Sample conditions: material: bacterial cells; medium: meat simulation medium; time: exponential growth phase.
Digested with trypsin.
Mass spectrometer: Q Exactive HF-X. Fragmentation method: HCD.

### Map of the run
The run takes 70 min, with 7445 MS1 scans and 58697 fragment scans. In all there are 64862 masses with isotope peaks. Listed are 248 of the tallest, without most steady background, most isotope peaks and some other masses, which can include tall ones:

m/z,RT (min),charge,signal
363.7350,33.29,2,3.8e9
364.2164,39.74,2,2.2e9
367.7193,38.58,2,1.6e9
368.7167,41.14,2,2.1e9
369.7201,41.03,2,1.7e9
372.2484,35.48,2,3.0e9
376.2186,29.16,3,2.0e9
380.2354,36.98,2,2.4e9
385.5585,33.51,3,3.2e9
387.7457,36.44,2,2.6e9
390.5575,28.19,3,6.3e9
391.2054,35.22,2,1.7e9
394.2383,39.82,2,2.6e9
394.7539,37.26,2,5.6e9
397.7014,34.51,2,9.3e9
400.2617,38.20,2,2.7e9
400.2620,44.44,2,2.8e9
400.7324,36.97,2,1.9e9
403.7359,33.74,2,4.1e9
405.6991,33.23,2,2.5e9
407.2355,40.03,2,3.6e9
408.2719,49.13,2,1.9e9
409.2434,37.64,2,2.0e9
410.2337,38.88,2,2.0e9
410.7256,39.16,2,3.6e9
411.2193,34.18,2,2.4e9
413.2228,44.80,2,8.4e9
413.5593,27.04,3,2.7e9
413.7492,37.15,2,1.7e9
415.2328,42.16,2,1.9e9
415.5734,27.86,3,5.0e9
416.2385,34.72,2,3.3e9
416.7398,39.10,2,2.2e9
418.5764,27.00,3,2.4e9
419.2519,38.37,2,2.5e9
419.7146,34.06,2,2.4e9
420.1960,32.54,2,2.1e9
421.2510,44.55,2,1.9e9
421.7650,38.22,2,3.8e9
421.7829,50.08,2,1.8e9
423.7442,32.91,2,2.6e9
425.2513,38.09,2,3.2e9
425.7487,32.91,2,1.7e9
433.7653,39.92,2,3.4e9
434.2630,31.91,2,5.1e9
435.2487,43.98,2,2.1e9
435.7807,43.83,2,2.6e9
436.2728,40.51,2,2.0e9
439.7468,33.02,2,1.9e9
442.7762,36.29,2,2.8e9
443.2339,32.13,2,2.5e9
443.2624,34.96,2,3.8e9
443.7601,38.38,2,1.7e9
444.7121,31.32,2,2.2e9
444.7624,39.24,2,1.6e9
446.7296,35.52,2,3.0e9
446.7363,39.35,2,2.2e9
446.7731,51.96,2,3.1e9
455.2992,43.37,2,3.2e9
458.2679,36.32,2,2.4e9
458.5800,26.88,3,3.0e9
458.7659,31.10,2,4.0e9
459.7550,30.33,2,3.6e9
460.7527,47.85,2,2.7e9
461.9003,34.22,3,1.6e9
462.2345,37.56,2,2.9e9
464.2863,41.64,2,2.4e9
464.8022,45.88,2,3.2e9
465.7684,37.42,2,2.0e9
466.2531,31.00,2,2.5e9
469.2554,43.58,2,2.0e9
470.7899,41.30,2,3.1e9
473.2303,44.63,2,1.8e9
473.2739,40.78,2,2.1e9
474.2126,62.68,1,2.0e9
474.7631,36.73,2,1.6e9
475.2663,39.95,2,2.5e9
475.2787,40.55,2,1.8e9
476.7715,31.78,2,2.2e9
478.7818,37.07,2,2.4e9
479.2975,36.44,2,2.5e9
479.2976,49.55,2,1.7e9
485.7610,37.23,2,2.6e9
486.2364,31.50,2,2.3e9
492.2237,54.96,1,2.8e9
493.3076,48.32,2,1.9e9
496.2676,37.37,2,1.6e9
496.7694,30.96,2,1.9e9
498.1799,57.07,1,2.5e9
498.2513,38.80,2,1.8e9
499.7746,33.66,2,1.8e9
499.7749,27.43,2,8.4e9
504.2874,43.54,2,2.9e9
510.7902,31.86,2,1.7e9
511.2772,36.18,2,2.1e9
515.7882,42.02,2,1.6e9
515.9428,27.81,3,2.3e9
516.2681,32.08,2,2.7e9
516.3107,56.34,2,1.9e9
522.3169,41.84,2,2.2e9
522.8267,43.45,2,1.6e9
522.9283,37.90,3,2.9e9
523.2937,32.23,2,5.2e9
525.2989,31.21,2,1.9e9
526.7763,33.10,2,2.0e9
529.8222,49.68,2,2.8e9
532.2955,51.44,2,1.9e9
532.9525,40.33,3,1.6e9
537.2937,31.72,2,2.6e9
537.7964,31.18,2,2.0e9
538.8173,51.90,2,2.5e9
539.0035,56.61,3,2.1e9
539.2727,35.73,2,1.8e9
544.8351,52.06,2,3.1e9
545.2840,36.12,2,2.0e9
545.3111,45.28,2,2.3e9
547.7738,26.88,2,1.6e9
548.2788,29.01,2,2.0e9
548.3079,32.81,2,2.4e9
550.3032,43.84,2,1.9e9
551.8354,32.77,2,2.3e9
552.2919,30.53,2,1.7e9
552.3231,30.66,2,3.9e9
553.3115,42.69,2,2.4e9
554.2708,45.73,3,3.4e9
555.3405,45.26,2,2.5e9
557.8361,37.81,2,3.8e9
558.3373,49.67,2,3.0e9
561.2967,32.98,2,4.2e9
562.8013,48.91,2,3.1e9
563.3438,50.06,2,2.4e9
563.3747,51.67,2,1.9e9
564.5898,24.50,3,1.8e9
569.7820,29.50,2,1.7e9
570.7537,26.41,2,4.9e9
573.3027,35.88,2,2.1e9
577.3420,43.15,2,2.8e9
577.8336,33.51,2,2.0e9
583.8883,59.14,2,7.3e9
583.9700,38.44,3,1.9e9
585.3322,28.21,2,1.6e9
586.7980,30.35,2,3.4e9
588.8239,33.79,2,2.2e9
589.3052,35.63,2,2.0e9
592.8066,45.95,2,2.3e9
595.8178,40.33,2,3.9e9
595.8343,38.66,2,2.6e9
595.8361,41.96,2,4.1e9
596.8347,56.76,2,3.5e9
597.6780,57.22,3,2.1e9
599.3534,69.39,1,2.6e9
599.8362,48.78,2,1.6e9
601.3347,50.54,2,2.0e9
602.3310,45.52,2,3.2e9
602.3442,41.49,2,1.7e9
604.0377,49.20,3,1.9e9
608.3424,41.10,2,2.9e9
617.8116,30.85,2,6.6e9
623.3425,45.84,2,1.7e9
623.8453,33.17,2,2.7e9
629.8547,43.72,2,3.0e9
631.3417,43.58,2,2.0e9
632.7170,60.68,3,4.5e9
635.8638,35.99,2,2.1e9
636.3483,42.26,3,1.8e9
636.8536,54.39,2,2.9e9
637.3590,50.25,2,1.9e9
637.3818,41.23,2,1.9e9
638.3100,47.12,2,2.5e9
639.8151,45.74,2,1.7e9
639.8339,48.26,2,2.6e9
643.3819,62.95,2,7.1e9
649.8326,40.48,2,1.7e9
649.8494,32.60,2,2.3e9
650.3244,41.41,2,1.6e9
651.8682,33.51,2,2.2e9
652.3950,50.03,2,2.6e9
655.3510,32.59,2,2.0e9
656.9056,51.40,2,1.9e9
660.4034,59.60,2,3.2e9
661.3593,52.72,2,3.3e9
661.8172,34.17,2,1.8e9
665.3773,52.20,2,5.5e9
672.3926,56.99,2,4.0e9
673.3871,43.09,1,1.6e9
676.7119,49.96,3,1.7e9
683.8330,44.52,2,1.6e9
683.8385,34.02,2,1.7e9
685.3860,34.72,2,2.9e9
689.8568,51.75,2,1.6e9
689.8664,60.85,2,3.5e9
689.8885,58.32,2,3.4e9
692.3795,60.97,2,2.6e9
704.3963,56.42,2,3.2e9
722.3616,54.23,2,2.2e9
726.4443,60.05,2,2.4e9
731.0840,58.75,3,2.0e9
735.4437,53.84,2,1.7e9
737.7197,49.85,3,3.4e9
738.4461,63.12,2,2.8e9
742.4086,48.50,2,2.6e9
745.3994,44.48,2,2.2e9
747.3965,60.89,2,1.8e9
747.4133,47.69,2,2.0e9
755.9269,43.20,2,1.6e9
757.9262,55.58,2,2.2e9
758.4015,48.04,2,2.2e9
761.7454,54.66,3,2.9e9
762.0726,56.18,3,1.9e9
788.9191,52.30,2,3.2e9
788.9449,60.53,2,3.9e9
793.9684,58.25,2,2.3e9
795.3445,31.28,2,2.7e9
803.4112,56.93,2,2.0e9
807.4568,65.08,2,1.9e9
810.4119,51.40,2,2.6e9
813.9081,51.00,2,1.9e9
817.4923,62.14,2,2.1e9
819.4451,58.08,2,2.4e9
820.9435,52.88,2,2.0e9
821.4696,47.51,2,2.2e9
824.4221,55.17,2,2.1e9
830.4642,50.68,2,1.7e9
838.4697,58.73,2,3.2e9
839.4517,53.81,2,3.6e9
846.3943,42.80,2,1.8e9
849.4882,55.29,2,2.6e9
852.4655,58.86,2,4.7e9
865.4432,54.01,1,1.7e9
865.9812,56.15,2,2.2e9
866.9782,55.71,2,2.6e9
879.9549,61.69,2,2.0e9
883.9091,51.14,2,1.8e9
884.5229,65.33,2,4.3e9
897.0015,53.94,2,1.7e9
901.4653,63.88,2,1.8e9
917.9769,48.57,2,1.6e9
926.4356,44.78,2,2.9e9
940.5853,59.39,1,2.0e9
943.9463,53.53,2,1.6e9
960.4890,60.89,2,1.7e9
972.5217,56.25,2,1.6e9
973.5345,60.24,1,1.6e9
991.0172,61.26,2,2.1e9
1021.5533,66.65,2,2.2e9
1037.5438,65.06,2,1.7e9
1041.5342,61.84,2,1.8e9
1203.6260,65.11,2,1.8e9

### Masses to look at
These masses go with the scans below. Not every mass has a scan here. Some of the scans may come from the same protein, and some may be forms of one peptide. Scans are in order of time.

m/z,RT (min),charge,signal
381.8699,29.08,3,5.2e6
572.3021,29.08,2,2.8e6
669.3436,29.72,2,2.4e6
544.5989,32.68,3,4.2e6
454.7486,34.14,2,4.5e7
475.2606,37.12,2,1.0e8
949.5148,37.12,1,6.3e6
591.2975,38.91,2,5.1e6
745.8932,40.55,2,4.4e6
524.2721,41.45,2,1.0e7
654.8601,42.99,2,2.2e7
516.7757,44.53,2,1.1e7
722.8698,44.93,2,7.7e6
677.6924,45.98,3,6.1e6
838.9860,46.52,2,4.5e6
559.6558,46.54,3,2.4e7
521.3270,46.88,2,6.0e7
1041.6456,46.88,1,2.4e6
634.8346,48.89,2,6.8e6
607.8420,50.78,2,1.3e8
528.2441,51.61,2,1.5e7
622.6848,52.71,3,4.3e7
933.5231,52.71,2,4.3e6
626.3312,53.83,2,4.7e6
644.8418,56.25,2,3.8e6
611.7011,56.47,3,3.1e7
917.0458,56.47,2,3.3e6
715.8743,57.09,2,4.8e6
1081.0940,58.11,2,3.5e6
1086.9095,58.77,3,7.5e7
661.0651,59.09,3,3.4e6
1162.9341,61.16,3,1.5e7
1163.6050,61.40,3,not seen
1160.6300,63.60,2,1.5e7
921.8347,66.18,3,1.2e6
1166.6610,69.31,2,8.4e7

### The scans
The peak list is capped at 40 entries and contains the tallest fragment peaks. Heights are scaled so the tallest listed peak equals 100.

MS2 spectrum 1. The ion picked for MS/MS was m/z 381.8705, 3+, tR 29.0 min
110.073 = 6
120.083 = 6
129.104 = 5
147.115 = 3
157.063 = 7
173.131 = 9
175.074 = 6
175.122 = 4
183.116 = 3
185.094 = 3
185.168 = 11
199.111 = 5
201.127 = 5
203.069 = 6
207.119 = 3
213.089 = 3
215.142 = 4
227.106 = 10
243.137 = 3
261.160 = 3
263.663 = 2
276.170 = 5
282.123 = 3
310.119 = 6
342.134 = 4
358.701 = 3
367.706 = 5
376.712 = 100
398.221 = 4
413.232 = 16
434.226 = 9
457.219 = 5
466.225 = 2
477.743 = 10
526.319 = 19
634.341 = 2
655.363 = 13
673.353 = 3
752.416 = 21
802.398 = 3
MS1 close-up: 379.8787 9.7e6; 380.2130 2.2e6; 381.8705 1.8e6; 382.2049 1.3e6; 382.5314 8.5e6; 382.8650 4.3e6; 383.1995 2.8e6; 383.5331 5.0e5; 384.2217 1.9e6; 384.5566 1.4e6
Peaks accounted for:
mz,ion
185.168,a2
110.073,H immonium
120.083,F immonium
457.219,y7-H2O++
129.104,y1-H2O
398.221,y3
673.353,y5
261.160,y2
147.115,y1
802.398,y6
466.225,y7++
Matches:
1. VIEEFQHNK (probable)
Source protein: DUF2087 domain-containing protein (CNY62_00395, A0A1D2LYK4)

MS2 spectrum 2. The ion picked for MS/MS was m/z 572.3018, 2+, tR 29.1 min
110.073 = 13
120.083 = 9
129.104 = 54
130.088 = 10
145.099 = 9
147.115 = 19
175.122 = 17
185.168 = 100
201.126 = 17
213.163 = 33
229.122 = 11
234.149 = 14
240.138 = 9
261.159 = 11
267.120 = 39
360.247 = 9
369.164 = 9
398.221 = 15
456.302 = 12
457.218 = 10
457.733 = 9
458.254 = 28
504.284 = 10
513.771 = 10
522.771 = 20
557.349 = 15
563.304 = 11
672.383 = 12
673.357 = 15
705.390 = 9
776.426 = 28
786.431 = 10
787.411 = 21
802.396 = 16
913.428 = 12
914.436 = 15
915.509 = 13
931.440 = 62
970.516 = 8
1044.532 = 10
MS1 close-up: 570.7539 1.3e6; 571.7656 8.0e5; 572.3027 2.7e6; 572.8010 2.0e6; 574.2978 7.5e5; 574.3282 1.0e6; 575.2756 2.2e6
The same neutral mass as scan 1, in a different charge state and at about the same time. The peaks in common include scan 1's y1, y2, y3, y5 and y6.
Peaks accounted for:
mz,ion
185.168,a2
931.440,y7
129.104,y1-H2O
213.163,b2
522.771,y8++
147.115,y1
802.396,y6
398.221,y3
673.357,y5
110.073,H immonium
913.428,y7-H2O
261.159,y2
457.218,y7-H2O++
130.088,y1-NH3
1044.532,y8
120.083,F immonium
Matches:
1. VIEEFQHNK (secure)
Source protein: DUF2087 domain-containing protein (CNY62_00395, A0A1D2LYK4)

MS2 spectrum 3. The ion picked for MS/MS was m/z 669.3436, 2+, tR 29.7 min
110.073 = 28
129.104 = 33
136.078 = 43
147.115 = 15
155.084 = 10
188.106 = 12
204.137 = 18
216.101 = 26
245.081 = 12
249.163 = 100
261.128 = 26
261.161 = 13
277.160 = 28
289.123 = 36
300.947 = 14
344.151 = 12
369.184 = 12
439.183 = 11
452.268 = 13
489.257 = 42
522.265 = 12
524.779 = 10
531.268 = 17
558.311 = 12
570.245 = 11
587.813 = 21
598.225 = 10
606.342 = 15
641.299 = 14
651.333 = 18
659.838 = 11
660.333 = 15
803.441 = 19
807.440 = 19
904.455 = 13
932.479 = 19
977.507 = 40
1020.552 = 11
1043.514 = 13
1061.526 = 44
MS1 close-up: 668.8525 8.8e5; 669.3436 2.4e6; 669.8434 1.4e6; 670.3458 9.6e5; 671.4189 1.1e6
Peaks accounted for: no ion series assigned
Matches: no reliable match

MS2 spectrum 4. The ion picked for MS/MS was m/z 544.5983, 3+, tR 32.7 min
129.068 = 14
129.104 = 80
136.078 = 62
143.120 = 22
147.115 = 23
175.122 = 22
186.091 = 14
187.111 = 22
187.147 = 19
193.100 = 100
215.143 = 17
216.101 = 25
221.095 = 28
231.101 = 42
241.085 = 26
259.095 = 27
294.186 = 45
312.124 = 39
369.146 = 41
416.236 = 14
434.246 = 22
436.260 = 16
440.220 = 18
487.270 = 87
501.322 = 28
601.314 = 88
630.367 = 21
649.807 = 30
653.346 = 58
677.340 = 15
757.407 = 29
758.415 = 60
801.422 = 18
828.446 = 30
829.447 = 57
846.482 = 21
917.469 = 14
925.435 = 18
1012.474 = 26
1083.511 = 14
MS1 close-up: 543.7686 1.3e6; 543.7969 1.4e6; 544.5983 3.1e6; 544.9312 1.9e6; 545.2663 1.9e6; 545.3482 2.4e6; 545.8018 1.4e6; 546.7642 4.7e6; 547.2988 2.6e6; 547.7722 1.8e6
Peaks accounted for:
mz,ion
193.100,a2
129.104,y1-H2O
136.078,Y immonium
294.186,y2
649.807,y12++
221.095,b2
1012.474,y9
216.101,ASG internal
147.115,y1
925.435,y8
1083.511,y10
Matches:
1. GYITNASGSEDKDFK (secure)
Source protein: Alpha-mannosidase (CNY62_00310, A0A1D2KUH3)

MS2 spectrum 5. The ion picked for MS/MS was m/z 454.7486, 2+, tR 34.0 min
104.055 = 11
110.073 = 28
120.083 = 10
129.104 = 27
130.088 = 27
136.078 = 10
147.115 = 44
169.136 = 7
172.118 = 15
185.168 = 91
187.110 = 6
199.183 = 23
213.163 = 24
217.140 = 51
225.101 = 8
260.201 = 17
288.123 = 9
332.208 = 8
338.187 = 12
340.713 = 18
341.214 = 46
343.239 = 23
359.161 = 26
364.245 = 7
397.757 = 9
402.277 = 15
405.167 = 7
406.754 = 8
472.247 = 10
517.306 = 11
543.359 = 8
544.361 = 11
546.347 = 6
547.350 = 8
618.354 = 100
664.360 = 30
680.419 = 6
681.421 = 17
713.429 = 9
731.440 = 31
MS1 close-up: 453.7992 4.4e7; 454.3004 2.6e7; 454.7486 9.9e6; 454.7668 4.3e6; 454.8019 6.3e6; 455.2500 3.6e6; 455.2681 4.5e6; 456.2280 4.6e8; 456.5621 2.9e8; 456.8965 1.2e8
Peaks accounted for:
mz,ion
217.140,a2
147.115,y1
664.360,y6
130.088,y1-NH3
260.201,y2
104.055,M immonium
Matches:
1. MISTSEIK (probable)
Source protein: Aspartokinase (CNY62_02760, A0A1D2LTU5)

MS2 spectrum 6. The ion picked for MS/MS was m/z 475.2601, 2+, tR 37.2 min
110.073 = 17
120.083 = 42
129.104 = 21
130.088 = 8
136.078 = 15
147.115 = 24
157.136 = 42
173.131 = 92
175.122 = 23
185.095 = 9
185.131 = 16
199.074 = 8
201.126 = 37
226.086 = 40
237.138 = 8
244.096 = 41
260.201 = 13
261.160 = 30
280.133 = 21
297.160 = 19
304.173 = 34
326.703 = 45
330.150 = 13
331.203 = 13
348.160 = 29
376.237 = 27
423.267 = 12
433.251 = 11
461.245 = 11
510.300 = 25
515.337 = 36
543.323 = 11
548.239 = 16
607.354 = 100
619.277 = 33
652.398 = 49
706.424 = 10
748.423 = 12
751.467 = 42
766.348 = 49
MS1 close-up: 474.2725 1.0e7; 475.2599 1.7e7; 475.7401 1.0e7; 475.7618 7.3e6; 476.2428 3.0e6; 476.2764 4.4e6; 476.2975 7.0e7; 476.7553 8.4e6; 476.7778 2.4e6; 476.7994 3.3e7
Peaks accounted for:
mz,ion
607.354,y5
244.096,b2
226.086,b2-H2O
348.160,PSY internal
510.300,y4
147.115,y1
129.104,y1-H2O
136.078,Y immonium
330.150,PSY-H2O internal
260.201,y2
423.267,y3
461.245,PSYL internal
706.424,y6
130.088,y1-NH3
Matches:
1. ENVPSYLK (secure)
Source protein: ABC transporter (CNY62_05450, A0A1D2KLY8)

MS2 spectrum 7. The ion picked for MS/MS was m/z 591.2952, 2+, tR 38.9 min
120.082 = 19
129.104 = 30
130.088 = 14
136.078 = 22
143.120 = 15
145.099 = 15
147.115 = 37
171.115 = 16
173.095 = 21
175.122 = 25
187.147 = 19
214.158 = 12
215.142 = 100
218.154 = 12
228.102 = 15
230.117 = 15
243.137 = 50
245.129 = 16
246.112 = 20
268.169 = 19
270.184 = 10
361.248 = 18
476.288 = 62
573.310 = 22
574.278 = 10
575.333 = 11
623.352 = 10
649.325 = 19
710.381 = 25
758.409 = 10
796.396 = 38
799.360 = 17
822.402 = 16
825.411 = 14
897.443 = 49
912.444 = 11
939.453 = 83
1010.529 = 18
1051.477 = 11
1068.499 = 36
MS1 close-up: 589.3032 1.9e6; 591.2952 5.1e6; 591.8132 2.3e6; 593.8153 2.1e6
Peaks accounted for:
mz,ion
215.142,a2
939.453,y8
243.137,b2
147.115,y1
1068.499,y9
129.104,y1-H2O
710.381,y6
120.082,F immonium
361.248,y3
130.088,y1-NH3
825.411,y7
1051.477,y9-NH3
623.352,y5
Matches:
1. IENDSFDTIK (secure)
Source protein: Alpha-mannosidase (CNY62_00310, A0A1D2KUH3)

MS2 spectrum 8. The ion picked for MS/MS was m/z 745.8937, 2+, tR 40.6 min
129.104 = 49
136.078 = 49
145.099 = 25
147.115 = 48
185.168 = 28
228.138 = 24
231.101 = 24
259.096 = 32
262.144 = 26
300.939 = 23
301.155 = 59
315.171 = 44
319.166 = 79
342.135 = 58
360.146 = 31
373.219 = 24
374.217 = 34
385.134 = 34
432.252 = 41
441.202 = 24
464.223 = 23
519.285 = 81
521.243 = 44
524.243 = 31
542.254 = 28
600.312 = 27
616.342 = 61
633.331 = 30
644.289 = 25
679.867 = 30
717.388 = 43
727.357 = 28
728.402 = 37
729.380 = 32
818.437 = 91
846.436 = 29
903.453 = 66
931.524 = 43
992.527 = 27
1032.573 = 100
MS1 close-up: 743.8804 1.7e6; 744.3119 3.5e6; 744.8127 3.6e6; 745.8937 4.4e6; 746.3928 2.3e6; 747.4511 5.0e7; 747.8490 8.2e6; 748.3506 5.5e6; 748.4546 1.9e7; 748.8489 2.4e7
Peaks accounted for:
mz,ion
1032.573,y10
818.437,y8
519.285,y5
616.342,y6
342.135,b3-H2O
129.104,y1-H2O
147.115,y1
717.388,y7
931.524,y9
259.096,b2
360.146,b3
542.254,b5-H2O
441.202,b4-H2O
231.101,a2
Matches:
1. EETVTITTPTGDVK (secure)
Source protein: ABC transporter (CNY62_05450, A0A1D2KLY8)

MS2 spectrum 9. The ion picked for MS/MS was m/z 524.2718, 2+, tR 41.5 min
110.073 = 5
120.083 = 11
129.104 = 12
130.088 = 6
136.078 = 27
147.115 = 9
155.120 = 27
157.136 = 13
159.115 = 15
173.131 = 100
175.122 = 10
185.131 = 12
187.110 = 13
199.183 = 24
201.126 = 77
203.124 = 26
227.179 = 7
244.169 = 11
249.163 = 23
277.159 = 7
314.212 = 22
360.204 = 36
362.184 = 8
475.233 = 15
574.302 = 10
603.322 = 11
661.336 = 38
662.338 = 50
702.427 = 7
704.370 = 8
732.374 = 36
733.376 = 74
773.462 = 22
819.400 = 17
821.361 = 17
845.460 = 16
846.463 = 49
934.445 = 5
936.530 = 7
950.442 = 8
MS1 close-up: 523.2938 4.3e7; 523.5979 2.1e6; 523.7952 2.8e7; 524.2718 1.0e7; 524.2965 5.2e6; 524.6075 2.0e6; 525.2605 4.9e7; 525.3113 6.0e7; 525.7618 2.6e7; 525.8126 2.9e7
Peaks accounted for: no ion series assigned
Matches: unidentified

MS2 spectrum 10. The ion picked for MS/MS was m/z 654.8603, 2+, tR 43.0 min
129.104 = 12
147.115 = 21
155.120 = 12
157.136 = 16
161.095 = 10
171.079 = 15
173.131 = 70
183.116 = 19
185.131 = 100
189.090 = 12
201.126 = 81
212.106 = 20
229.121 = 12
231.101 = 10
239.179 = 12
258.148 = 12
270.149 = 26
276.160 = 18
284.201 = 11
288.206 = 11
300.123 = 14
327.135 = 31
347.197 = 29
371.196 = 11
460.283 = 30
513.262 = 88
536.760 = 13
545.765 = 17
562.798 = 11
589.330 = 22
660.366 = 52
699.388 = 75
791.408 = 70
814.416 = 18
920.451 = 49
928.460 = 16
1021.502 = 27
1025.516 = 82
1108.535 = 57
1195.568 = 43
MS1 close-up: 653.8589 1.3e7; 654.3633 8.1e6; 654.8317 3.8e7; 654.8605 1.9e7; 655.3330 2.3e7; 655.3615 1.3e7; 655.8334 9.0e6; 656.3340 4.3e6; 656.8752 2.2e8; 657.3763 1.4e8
Peaks accounted for:
mz,ion
185.131,b2
513.262,y9++
1025.516,y9
699.388,y6
327.135,PND internal
1021.502,b10
814.416,y7
928.460,y8
157.136,a2
288.206,y2
284.201,b3
562.798,y10++
Matches:
1. IAVPNDPANELR (secure)
Source protein: Lipoprotein (metQ, A0A1D2KXD6)
Likely also present: LSSTEMAELAEK, 2+, precursor 654.83. Ions: y1 147.115, b2 201.126, y2 276.160, y3 347.197, y4 460.283, y5 589.330, y6 660.366, y7 791.408, y8 920.451, y10 1108.535, y11 1195.568

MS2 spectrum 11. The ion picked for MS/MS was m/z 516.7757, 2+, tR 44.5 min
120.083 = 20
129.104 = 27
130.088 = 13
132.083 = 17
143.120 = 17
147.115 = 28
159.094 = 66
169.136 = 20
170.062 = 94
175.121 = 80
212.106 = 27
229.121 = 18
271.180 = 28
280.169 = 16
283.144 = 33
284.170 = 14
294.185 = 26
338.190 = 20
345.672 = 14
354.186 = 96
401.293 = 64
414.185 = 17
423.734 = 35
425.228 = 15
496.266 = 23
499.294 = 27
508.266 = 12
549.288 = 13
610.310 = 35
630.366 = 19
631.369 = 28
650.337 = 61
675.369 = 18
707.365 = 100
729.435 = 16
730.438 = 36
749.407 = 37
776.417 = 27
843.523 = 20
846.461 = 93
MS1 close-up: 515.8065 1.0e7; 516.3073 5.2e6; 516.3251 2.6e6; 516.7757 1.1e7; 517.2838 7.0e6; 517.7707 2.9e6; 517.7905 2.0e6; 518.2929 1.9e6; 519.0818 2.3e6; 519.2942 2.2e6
Peaks accounted for:
mz,ion
846.461,y7
175.121,y1
159.094,W immonium
650.337,y5
749.407,y6
423.734,y7++
549.288,y4
508.266,precursor-NH3++
Matches:
1. WPVTC[Carbamidomethyl]LTR (secure)
Source protein: Energy-coupling factor transporter ATP-binding protein EcfA2 (ecfAB, A0A1D2KUS5)

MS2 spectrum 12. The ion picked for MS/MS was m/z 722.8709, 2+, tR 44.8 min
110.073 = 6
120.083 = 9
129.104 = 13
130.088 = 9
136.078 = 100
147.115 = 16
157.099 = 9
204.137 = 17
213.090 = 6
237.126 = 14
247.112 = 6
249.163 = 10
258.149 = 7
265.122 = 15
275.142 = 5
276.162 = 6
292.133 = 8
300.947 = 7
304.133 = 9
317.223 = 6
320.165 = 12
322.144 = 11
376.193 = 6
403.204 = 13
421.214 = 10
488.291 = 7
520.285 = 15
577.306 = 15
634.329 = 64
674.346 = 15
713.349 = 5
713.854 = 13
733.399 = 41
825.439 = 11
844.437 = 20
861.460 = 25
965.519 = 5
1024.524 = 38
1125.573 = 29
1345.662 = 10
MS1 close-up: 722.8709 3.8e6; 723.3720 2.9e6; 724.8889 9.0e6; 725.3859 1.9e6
Peaks accounted for:
mz,ion
136.078,Y immonium
634.329,y6
733.399,y7
1024.524,y9
1125.573,y10
861.460,y8
844.437,y8-NH3
147.115,y1
265.122,YT internal
577.306,y5
520.285,y4
237.126,YT-CO internal
129.104,a2
403.204,b4-H2O
320.165,b3
322.144,GYT internal
1345.662,y12
421.214,b4
157.099,b2
120.083,F immonium
130.088,y1-NH3
304.133,GYT-H2O internal
292.133,YQ internal
258.149,y2-H2O
276.162,y2
247.112,YT-H2O internal
Matches:
1. VGYTYQVGGPFEK (secure)
Source protein: Energy-coupling factor transporter ATP-binding protein EcfA2 (ecfAB, A0A1D2KUS5)

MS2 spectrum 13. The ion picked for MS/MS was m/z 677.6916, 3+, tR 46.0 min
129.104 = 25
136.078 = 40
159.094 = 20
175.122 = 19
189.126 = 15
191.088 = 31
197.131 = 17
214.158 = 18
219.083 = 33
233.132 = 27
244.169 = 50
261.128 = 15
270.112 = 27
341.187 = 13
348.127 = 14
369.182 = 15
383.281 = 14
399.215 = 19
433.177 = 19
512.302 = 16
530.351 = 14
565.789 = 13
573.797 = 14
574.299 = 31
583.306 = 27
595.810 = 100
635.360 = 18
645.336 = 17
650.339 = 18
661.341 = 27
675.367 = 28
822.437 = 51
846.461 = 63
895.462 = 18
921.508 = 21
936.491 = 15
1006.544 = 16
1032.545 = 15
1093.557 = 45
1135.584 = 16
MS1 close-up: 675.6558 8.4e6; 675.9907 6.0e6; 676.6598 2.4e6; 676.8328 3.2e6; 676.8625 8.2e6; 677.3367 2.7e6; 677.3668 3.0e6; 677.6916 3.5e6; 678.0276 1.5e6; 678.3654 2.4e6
Compared with scan 11, the neutral mass is about 998.52 Da heavier. The peaks in common include scan 11's y1, y5 and y7.
Peaks accounted for:
mz,ion
846.461,y7
159.094,W immonium
175.122,y1
650.339,y5
895.462,y15++
214.158,a2
1032.545,y8
Matches:
1. QIEAQTAEKWPVTC[Carbamidomethyl]LTR (probable)
Source protein: Energy-coupling factor transporter ATP-binding protein EcfA2 (ecfAB, A0A1D2KUS5)

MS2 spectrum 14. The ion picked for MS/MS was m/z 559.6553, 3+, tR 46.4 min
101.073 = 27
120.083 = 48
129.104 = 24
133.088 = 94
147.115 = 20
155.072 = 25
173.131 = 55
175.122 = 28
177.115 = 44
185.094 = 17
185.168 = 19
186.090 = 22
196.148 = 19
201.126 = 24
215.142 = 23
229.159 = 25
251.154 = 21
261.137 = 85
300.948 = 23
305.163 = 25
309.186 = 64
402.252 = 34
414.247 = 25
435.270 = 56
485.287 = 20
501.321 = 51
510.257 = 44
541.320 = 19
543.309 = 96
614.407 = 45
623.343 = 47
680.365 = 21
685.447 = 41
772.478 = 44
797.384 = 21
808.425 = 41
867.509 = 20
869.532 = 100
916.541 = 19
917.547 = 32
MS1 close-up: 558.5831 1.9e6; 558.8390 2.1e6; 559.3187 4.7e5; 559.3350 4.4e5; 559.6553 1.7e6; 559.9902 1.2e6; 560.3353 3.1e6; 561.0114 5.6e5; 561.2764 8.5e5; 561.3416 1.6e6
Peaks accounted for:
mz,ion
869.532,y8
435.270,y8++
501.321,y4
623.343,b6
614.407,y5
772.478,y7
510.257,b5
685.447,y6
808.425,b8
402.252,y3
175.122,y1
101.073,Q immonium
680.365,b7
Matches:
1. MHGLAIGQPSALVVQR (secure)
Source protein: Energy-coupling factor transporter ATP-binding protein EcfA2 (ecfAB, A0A1D2KUS5)

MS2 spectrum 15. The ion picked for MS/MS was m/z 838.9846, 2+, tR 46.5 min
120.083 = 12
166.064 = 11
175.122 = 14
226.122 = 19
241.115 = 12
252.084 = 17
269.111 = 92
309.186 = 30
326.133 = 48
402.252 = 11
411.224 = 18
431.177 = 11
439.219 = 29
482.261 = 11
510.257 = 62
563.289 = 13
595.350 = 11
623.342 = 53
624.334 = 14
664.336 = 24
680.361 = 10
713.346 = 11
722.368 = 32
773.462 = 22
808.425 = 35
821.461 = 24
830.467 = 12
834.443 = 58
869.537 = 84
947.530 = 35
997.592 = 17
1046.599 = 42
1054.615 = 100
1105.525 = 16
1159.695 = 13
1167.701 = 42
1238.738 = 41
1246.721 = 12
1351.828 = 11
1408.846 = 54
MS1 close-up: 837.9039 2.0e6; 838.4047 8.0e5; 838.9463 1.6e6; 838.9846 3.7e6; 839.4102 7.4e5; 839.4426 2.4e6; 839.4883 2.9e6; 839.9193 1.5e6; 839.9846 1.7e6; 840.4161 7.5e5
Same neutral mass as scan 14, at another charge and at about the same time. Recurring here: scan 14's b5, b6, b7, b8, y1, y3 and y8.
Peaks accounted for:
mz,ion
1054.615,y10
269.111,b2
869.537,y8
510.257,b5
1408.846,y14
623.342,b6
326.133,b3
1167.701,y11
1238.738,y12
808.425,b8
439.219,b4
773.462,y15++
226.122,QP internal
411.224,a4
997.592,y9
175.122,y1
241.115,a2
830.467,precursor-NH3++
402.252,y3
482.261,a5
595.350,a6
1351.828,y13
680.361,b7
Matches:
1. MHGLAIGQPSALVVQR (probable)
Source protein: Energy-coupling factor transporter ATP-binding protein EcfA2 (ecfAB, A0A1D2KUS5)
Likely also present: MGNQSIVIGITGGTGSGK, 2+, precursor 838.95. Ions: b4 431.177, y7 563.289, y8 664.336, y10 834.443, y11 947.530, y12 1046.599, y14 1246.721

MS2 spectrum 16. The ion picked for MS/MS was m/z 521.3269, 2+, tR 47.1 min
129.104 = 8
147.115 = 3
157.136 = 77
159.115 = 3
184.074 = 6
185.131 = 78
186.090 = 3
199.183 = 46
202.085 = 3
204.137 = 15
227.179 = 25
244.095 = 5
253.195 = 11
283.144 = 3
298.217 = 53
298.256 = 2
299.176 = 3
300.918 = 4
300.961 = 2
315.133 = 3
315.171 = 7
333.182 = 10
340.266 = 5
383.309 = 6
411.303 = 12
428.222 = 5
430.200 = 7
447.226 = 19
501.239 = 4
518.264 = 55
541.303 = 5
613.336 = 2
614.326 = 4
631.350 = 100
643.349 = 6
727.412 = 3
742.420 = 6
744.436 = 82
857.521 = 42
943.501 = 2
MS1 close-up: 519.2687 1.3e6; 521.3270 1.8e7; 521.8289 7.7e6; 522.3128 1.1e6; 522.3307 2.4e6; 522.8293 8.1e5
Peaks accounted for:
mz,ion
631.350,y6
744.436,y7
185.131,b2
157.136,a2
518.264,y5
298.217,b3
199.183,LI-CO internal
857.521,y8
227.179,LI internal
447.226,y4
204.137,y2
411.303,b4
333.182,y3
129.104,y1-H2O
315.171,y3-H2O
430.200,y4-NH3
383.309,a4
428.222,LANE internal
244.095,NE internal
340.266,LII internal
501.239,y5-NH3
614.326,y6-NH3
315.133,ANE internal
147.115,y1
727.412,y7-NH3
299.176,LAN internal
186.090,AN internal
613.336,y6-H2O
Matches:
1. ALIILANEGK (secure)
Source protein: ABC transporter (CNY62_05450, A0A1D2KLY8)

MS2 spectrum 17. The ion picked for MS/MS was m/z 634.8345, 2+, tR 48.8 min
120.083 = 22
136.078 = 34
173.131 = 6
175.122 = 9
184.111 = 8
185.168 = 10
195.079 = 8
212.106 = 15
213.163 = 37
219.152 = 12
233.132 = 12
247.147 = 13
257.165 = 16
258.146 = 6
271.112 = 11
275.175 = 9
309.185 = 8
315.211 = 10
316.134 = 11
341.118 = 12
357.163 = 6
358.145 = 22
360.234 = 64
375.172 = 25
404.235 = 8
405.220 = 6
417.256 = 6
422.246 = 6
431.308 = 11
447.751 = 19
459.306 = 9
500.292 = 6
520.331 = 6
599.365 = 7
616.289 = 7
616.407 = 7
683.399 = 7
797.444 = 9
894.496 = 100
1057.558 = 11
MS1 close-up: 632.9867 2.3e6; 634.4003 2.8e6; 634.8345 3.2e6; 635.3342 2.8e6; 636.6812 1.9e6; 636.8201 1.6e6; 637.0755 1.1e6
Peaks accounted for:
mz,ion
894.496,y7
136.078,Y immonium
375.172,b3
358.145,b3-NH3
120.083,F immonium
447.751,y7++
257.165,y2-NH3
212.106,b2
247.147,FV internal
219.152,FV-CO internal
1057.558,y8
797.444,y6
175.122,y1
195.079,b2-NH3
184.111,a2
683.399,y5
520.331,y4
357.163,b3-H2O
Matches:
1. NPYPNYFVVR (secure)
Source protein: Lipoprotein (metQ, A0A1D2KXD6)

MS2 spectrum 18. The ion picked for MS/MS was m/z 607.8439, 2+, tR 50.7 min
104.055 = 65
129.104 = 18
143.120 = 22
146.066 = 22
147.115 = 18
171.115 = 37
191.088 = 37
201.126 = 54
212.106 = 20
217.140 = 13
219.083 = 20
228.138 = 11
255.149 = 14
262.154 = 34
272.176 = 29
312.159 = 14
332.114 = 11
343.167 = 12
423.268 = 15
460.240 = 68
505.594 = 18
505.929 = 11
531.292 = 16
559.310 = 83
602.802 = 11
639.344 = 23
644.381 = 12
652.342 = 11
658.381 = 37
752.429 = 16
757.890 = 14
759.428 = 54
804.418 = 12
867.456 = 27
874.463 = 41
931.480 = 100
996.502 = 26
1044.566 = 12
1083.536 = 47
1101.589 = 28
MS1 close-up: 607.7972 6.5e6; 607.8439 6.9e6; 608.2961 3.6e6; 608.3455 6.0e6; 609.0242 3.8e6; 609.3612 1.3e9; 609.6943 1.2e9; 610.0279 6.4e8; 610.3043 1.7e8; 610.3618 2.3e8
Peaks accounted for:
mz,ion
931.480,y9
559.310,y5
460.240,y4
104.055,M immonium
759.428,y7
201.126,TV internal
874.463,y8
171.115,b2
658.381,y6
272.176,y2
1101.589,y11
143.120,a2
255.149,y2-NH3
343.167,GLGD internal
1044.566,y10
228.138,GLG internal
Matches:
1. LGLGDTVVGMPR (secure)
Source protein: ABC transporter (CNY62_05450, A0A1D2KLY8)

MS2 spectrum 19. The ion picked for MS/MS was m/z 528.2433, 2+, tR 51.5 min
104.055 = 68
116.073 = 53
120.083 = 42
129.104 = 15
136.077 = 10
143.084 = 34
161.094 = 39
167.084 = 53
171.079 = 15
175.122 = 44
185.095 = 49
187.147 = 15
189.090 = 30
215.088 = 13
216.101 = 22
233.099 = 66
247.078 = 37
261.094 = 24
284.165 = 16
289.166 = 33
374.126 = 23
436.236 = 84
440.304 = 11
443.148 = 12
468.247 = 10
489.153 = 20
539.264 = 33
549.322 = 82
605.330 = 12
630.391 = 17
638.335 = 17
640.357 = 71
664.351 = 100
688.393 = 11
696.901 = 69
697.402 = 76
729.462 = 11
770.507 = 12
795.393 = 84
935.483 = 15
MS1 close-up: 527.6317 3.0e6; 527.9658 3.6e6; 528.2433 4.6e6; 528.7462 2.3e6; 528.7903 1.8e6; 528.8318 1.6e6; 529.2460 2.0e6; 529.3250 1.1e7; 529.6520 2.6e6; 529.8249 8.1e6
Peaks accounted for:
mz,ion
664.351,y5
795.393,y6
436.236,y3
549.322,y4
104.055,M immonium
233.099,a2
175.122,y1
120.083,F immonium
247.078,MD internal
289.166,y2
261.094,b2
374.126,b3-H2O
489.153,b4-H2O
Matches:
1. EMMDLFNR (secure)
Source protein: Energy-coupling factor transporter ATP-binding protein EcfA2 (ecfAB, A0A1D2KUS5)

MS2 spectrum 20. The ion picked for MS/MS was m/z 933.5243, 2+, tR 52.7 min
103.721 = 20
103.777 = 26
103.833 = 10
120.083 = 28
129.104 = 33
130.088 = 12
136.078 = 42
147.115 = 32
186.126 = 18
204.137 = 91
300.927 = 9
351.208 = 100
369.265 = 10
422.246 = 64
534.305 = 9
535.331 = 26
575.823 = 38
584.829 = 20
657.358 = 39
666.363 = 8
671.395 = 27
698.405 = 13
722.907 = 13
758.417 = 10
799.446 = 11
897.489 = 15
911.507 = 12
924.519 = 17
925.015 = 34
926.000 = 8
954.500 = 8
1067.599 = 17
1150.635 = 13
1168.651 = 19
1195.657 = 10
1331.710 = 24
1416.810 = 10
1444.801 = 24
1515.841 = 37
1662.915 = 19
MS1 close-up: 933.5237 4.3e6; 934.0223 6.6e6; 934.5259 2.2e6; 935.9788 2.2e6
Peaks accounted for:
mz,ion
351.208,y3
204.137,y2
422.246,y4
136.078,Y immonium
657.358,b12-H2O++
575.823,b11-H2O++
1515.841,b14
925.015,precursor-NH3++
129.104,y1-H2O
147.115,y1
120.083,F immonium
671.395,b6
535.331,y5
1444.801,b13
1331.710,b12
584.829,b11++
1168.651,b11
1662.915,b15
186.126,y2-H2O
1067.599,b10
924.519,precursor-H2O++
897.489,b8
722.907,b13++
1150.635,b11-H2O
698.405,y6
130.088,y1-NH3
799.446,y7
1195.657,y11
1416.810,a13
758.417,b14++
369.265,b3
534.305,b10++
666.363,b12++
Matches:
1. RIVSNTPEGLTYLAFGK (secure)
Source protein: Monooxygenase (BTBSAS_90075, A0A1D2KYR8)

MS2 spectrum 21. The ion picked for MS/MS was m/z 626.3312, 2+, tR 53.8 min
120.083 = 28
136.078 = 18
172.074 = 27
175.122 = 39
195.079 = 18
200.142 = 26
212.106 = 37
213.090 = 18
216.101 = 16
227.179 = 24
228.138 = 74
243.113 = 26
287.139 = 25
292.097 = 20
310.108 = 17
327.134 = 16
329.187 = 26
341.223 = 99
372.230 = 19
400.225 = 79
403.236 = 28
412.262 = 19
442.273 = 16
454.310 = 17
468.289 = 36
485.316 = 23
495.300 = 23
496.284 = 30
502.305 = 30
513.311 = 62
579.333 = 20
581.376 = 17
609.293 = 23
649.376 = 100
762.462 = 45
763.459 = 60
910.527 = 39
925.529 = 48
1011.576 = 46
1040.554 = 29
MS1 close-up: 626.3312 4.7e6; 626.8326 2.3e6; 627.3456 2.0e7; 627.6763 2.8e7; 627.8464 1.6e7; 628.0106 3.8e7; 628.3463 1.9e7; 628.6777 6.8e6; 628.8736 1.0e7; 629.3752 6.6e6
Peaks accounted for:
mz,ion
649.376,y5
925.529,y7
762.462,y6
175.122,y1
212.106,b2
502.305,y4
1040.554,y8
120.083,F immonium
403.236,y3
136.078,Y immonium
195.079,b2-NH3
310.108,b3-NH3
327.134,b3
Matches:
1. NPDYIFVIDR (secure)
Source protein: ABC transporter (CNY62_05450, A0A1D2KLY8)

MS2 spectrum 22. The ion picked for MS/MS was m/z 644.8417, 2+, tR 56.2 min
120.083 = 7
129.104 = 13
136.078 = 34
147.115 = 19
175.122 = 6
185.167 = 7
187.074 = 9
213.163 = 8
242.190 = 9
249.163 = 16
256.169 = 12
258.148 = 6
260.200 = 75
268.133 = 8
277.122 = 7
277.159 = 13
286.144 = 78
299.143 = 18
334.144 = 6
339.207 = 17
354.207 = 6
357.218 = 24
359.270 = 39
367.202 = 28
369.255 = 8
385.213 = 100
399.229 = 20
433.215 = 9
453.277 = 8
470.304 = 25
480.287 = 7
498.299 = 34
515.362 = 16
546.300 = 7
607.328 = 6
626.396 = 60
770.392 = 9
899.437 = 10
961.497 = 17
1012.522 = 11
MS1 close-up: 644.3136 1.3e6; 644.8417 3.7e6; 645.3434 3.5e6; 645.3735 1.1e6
Peaks accounted for:
mz,ion
136.078,Y immonium
249.163,a2
277.159,b2
1012.522,y8
899.437,y7
433.215,GFLD internal
770.392,y6
120.083,F immonium
607.328,y5
175.122,y1
Matches:
1. YLIEYGFLDR (secure)
Source protein: DUF2087 domain-containing protein (CNY62_00395, A0A1D2LYK4)

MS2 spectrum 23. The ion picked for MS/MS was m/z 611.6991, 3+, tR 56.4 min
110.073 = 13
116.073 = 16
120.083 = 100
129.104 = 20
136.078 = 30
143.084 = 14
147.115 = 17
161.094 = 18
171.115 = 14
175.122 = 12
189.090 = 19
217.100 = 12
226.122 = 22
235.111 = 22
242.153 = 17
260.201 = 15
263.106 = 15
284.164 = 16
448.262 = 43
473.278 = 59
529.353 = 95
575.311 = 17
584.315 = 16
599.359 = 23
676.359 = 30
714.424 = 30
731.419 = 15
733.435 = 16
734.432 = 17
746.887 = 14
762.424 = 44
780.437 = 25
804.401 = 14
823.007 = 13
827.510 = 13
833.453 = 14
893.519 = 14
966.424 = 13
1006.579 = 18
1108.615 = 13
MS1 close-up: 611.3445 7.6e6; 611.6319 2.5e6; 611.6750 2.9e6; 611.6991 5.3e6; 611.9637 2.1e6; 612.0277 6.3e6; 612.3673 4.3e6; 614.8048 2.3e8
Peaks accounted for:
mz,ion
473.278,y5
714.424,y7
129.104,y1-H2O
189.090,b2
161.094,a2
1006.579,b9
147.115,y1
284.164,b3-H2O
584.315,y6-NH3
827.510,y8
110.073,H immonium
823.007,y15++
Matches:
1. STLLQHLNVILQPTAGK (probable)
Source protein: Energy-coupling factor transporter ATP-binding protein EcfA2 (ecfAB, A0A1D2KUS5)
Likely also present: RLDTIYPQITAIPGFK, 3+, precursor 611.69. Ions: y4 448.262, b5 599.359, y7 733.435, b6 762.424

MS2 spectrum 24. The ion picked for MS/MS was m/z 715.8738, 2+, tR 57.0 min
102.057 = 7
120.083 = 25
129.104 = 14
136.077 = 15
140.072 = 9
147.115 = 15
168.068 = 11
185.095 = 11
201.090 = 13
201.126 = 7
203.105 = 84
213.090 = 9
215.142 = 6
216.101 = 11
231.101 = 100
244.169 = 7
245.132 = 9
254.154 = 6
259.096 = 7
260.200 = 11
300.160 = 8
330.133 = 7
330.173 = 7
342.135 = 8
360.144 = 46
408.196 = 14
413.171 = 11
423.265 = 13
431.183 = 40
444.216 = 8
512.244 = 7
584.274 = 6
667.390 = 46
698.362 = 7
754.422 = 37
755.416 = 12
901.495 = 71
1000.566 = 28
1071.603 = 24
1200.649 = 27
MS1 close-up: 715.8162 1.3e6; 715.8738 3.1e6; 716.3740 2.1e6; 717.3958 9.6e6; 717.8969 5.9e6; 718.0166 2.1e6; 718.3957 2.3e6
Peaks accounted for:
mz,ion
231.101,b2
203.105,a2
901.495,y7
360.144,b3
667.390,y5
431.183,b4
754.422,y6
1000.566,y8
1200.649,y10
120.083,F immonium
1071.603,y9
147.115,y1
136.077,Y immonium
408.196,PFY internal
129.104,y1-H2O
423.265,y3
201.090,EA internal
413.171,b4-H2O
185.095,SP internal
260.200,y2
245.132,PF internal
213.090,b2-H2O
300.160,EAV internal
342.135,b3-H2O
102.057,E immonium
330.133,EEA internal
259.096,EE internal
512.244,b5-H2O
Matches:
1. TEEAVFSPFYLK (secure)
Source protein: Alpha-mannosidase (CNY62_00310, A0A1D2KUH3)

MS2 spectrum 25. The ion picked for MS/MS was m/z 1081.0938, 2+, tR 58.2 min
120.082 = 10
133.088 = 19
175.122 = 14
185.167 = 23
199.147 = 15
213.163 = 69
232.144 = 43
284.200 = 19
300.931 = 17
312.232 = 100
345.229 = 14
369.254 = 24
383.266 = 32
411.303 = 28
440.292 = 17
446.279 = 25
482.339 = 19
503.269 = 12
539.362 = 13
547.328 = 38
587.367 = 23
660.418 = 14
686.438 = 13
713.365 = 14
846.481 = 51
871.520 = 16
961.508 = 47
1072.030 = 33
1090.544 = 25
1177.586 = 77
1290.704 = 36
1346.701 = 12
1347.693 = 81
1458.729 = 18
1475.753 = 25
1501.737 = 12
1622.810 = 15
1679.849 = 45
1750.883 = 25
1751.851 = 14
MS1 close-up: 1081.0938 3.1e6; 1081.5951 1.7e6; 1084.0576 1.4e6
Peaks accounted for:
mz,ion
312.232,b3
1347.693,y13
1177.586,y11
213.163,b2
846.481,y8
961.508,y9
1679.849,y16
232.144,y2
547.328,y5
411.303,b4
1090.544,y10
446.279,y4
1750.883,y17
1475.753,y14
369.254,VVVA internal
185.167,a2
482.339,b5
1458.729,y14-NH3
871.520,b9
1622.810,y15
199.147,VV internal
660.418,y6
175.122,y1
345.229,y3
539.362,b6
686.438,b7
120.082,F immonium
Matches:
1. IVVVAGFQGLSEN[Deamidated]GEITTLGR (secure)
Source protein: Aspartokinase (CNY62_02760, A0A1D2LTU5)

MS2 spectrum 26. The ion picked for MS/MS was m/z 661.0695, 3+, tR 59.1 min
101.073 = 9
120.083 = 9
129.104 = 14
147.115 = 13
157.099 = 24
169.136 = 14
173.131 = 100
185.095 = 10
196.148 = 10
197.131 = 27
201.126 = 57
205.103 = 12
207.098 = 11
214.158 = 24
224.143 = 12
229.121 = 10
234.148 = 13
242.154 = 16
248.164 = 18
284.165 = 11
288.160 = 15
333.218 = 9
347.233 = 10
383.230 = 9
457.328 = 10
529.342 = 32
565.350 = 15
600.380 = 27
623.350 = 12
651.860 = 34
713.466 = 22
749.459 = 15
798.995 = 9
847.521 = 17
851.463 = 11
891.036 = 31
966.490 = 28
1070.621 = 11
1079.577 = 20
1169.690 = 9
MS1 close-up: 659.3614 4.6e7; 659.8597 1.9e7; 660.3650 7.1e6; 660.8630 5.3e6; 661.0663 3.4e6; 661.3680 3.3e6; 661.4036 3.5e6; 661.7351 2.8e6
Peaks accounted for:
mz,ion
173.131,a2
201.126,b2
529.342,y5
891.036,y17++
600.380,y6
197.131,PV internal
157.099,SP-CO internal
713.466,y7
847.521,y16++
565.350,y16+++
749.459,y14++
288.160,b3
129.104,y1-H2O
169.136,PV-CO internal
234.148,y2
147.115,y1
284.165,VSP internal
1070.621,y10
185.095,SP internal
229.121,VE internal
798.995,y15++
1169.690,y11
333.218,y3
Matches:
1. TVSPVVTKVEEVIAPVVSK (secure)
Source protein: Uncharacterized protein (BTBSAS_40023, A0A1D2LM33)

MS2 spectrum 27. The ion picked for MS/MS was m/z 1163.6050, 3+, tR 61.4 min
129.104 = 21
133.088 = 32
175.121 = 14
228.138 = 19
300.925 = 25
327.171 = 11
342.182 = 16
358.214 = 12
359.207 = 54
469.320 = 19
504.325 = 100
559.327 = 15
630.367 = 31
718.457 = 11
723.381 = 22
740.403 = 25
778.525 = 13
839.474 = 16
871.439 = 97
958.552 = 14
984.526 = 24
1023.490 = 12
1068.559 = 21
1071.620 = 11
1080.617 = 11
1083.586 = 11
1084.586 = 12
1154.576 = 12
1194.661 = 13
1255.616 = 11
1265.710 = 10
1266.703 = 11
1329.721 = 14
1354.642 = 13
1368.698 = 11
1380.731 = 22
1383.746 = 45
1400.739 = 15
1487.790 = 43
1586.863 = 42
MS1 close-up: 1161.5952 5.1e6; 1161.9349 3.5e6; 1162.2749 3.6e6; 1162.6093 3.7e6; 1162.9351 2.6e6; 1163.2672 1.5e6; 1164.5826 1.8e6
Peaks accounted for:
mz,ion
504.325,y4
1380.731,y12
129.104,y1-H2O
1068.559,b9
1194.661,y10
718.457,y6
1080.617,y9
1266.703,y11 13C
1265.710,y11
Matches:
1. LKVFSDYNTPNTALDQGELDANSFQTLPFLK at M+2 (uncertain)
Source protein: Lipoprotein (metQ, A0A1D2KXD6), if the peptide is right

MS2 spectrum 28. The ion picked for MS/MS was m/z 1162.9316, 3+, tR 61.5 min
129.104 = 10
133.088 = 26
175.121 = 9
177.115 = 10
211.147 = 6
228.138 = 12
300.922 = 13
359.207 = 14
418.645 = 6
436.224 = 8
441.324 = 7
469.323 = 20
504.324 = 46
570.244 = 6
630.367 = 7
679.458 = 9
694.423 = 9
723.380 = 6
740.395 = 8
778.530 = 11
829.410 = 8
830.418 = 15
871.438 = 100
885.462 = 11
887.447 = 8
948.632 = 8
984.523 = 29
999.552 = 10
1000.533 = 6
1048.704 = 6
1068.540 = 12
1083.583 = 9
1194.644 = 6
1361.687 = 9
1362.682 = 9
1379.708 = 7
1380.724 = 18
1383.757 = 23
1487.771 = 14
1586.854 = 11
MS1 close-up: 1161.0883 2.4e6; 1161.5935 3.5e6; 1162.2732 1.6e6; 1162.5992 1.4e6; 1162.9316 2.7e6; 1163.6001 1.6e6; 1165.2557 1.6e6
Peaks accounted for:
mz,ion
504.324,y4
1380.724,y12
1068.540,b9
1362.682,b12-H2O
1194.644,y10
Matches:
1. LKVFSDYNTPNTALDQGELDANSFQTLPFLK (uncertain)
Source protein: Lipoprotein (metQ, A0A1D2KXD6), if the peptide is right

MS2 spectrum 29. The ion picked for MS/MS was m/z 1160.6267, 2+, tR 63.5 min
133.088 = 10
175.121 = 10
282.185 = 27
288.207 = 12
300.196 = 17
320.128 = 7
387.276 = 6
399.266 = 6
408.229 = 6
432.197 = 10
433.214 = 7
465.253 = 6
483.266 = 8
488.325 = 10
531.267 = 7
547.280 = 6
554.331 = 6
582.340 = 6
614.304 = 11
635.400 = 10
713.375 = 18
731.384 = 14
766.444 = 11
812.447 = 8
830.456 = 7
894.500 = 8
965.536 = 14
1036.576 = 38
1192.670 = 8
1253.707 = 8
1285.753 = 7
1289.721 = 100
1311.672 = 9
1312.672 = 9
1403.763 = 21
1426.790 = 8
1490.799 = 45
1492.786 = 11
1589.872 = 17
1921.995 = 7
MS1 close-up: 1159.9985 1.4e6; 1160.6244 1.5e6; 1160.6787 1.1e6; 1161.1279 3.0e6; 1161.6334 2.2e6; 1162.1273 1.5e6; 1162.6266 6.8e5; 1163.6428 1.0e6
Peaks accounted for:
mz,ion
1289.721,y12
1490.799,y14
1036.576,y9
282.185,b3-H2O
1403.763,y13
713.375,b8-H2O
300.196,b3
1589.872,y15
965.536,y8
731.384,b8
288.207,y2
766.444,y6
488.325,y4
635.400,y5
432.197,MVSN internal
175.121,y1
812.447,b9-H2O
894.500,y7
1192.670,y11
1921.995,y19
830.456,b9
387.276,y3
399.266,b4
Matches:
1. VSIVGSGMVSNPGVAAQMFTVLR (secure)
Source protein: Aspartokinase (CNY62_02760, A0A1D2LTU5)
Likely also present: DFGIVYNSPLETGGVLIGDDIK, 2+, precursor 1161.61. Ions: b3 320.128, b4 433.214, y5 547.280, y14 1426.790

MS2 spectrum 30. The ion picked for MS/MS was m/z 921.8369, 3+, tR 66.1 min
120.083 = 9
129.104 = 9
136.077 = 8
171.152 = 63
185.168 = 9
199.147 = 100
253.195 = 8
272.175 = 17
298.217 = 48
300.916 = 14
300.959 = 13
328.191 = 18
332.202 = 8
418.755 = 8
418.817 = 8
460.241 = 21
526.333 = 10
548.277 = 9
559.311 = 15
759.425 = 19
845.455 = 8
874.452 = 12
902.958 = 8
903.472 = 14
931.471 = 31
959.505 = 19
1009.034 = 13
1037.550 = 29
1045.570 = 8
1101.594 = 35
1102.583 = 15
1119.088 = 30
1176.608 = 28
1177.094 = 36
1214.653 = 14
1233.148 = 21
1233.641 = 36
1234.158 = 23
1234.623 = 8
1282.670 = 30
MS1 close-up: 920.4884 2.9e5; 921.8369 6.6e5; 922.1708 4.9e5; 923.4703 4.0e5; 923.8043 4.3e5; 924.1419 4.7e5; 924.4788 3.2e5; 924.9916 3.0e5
Peaks accounted for:
mz,ion
199.147,b2
171.152,a2
298.217,b3
1233.641,y23++ 13C
1101.594,y11
931.471,y9
1282.670,y24++
1119.088,y21++
1037.550,y20++
1176.608,y22++
1233.148,y23++
460.241,y4
759.425,y7
959.505,y18++
328.191,VLD internal
272.175,y2
1102.583,b21++
559.311,y5
1214.653,y12
1009.034,y19++
874.452,y8
526.333,b5
845.455,y16++
136.077,Y immonium
902.958,y17++
Matches:
1. VVVLDYGVLDTMDKLGLGDTVVGMPR at M+1 (secure)
Source protein: ABC transporter (CNY62_05450, A0A1D2KLY8)

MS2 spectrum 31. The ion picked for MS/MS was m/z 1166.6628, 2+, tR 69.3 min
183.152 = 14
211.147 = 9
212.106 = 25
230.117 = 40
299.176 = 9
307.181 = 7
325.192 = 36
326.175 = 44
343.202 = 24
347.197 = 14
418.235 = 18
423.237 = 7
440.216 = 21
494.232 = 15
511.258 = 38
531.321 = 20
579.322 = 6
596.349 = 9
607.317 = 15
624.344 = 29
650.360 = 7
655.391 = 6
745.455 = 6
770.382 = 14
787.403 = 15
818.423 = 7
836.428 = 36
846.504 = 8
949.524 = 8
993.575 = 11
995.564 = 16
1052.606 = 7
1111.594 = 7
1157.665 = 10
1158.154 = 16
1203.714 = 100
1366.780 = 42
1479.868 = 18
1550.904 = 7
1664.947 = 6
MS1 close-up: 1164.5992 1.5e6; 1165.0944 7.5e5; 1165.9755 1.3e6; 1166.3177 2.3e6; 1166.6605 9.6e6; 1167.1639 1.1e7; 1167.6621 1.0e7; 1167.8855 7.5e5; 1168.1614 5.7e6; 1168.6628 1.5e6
Peaks accounted for:
mz,ion
1203.714,y11
326.175,b3-NH3
1366.780,y12
230.117,b2
511.258,PLDNA internal
836.428,b8-NH3
325.192,b3-H2O
624.344,PLDNAL internal
212.106,b2-H2O
343.202,b3
531.321,y5
418.235,y4
1479.868,y13
1158.154,precursor-NH3++
995.564,y18++
183.152,LP-CO internal
347.197,y3
993.575,y9
1157.665,precursor-H2O++
211.147,LP internal
299.176,NAL internal
846.504,y8
650.360,b6-H2O
1550.904,y14
1111.594,b10-H2O
745.455,y7
1664.947,y15
Matches:
1. QTLPLDNALYPIFTTILAAEK (secure)
Source protein: Uncharacterized protein (BTBSAS_40023, A0A1D2LM33)

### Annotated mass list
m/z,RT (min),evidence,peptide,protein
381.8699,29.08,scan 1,VIEEFQHNK,DUF2087 domain-containing protein (A0A1D2LYK4)
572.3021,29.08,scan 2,VIEEFQHNK,DUF2087 domain-containing protein (A0A1D2LYK4)
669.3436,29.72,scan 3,unknown,-
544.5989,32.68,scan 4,GYITNASGSEDKDFK,Alpha-mannosidase (A0A1D2KUH3)
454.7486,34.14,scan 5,MISTSEIK,Aspartokinase (A0A1D2LTU5)
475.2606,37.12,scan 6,ENVPSYLK,ABC transporter (A0A1D2KLY8)
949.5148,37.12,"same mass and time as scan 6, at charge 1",ENVPSYLK,ABC transporter (A0A1D2KLY8)
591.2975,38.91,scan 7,IENDSFDTIK,Alpha-mannosidase (A0A1D2KUH3)
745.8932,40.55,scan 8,EETVTITTPTGDVK,ABC transporter (A0A1D2KLY8)
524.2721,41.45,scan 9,unknown,-
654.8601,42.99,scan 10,IAVPNDPANELR,metQ
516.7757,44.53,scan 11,WPVTC[Carbamidomethyl]LTR,ecfAB
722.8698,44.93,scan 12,VGYTYQVGGPFEK,ecfAB
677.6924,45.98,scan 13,QIEAQTAEKWPVTC[Carbamidomethyl]LTR,ecfAB
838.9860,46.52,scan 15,MHGLAIGQPSALVVQR,ecfAB
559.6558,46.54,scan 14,MHGLAIGQPSALVVQR,ecfAB
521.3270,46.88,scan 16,ALIILANEGK,ABC transporter (A0A1D2KLY8)
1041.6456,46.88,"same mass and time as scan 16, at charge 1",ALIILANEGK,ABC transporter (A0A1D2KLY8)
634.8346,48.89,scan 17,NPYPNYFVVR,metQ
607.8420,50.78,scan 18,LGLGDTVVGMPR,ABC transporter (A0A1D2KLY8)
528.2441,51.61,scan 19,EMMDLFNR,ecfAB
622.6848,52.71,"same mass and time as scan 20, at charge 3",RIVSNTPEGLTYLAFGK,Monooxygenase (A0A1D2KYR8)
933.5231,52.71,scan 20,RIVSNTPEGLTYLAFGK,Monooxygenase (A0A1D2KYR8)
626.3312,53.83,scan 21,NPDYIFVIDR,ABC transporter (A0A1D2KLY8)
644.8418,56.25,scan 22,YLIEYGFLDR,DUF2087 domain-containing protein (A0A1D2LYK4)
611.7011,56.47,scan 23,STLLQHLNVILQPTAGK,ecfAB
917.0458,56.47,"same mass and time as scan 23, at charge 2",STLLQHLNVILQPTAGK,ecfAB
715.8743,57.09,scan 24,TEEAVFSPFYLK,Alpha-mannosidase (A0A1D2KUH3)
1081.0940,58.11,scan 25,IVVVAGFQGLSEN[Deamidated]GEITTLGR,Aspartokinase (A0A1D2LTU5)
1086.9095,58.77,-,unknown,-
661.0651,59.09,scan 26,TVSPVVTKVEEVIAPVVSK,Uncharacterized protein (A0A1D2LM33)
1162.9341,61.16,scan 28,LKVFSDYNTPNTALDQGELDANSFQTLPFLK (uncertain),"metQ, if the peptide is right"
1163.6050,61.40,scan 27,LKVFSDYNTPNTALDQGELDANSFQTLPFLK at M+2 (uncertain),"metQ, if the peptide is right"
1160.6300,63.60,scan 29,VSIVGSGMVSNPGVAAQMFTVLR,Aspartokinase (A0A1D2LTU5)
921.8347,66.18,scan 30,VVVLDYGVLDTMDKLGLGDTVVGMPR at M+1,ABC transporter (A0A1D2KLY8)
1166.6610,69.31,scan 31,QTLPLDNALYPIFTTILAAEK,Uncharacterized protein (A0A1D2LM33)

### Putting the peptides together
- Scans 1, 2 and 22: 2 peptides of DUF2087 domain-containing protein (CNY62_00395, A0A1D2LYK4). These scans cover residues 187-195 and 219-228 of its 239 residues.
- Scans 4, 7 and 24: 3 peptides of Alpha-mannosidase (CNY62_00310, A0A1D2KUH3). These scans cover residues 102-113, 167-181 and 249-258 of its 734 residues.
- Scans 5, 25 and 29: 3 peptides of Aspartokinase (CNY62_02760, A0A1D2LTU5). These scans cover residues 130-150, 343-365 and 373-380 of its 403 residues.
- Scans 6, 8, 16, 18, 21 and 30: 6 peptides of ABC transporter (CNY62_05450, A0A1D2KLY8). These scans cover residues 32-45, 53-86, 189-198 and 242-251 of its 312 residues.
- Scans 10 and 17: 2 peptides of Lipoprotein (metQ, A0A1D2KXD6). These scans cover residues 134-145 and 225-234 of its 271 residues. Scans 27 and 28 may belong here too.
- Scans 11, 12, 13, 14, 15, 19 and 23: 6 peptides of Energy-coupling factor transporter ATP-binding protein EcfA2 (ecfAB, A0A1D2KUS5). These scans cover residues 8-20, 47-63, 183-190 and 240-272 of its 290 residues.
- Scans 26 and 31: 2 peptides of Uncharacterized protein (BTBSAS_40023, A0A1D2LM33). These scans cover residues 30-48 and 73-93 of its 222 residues.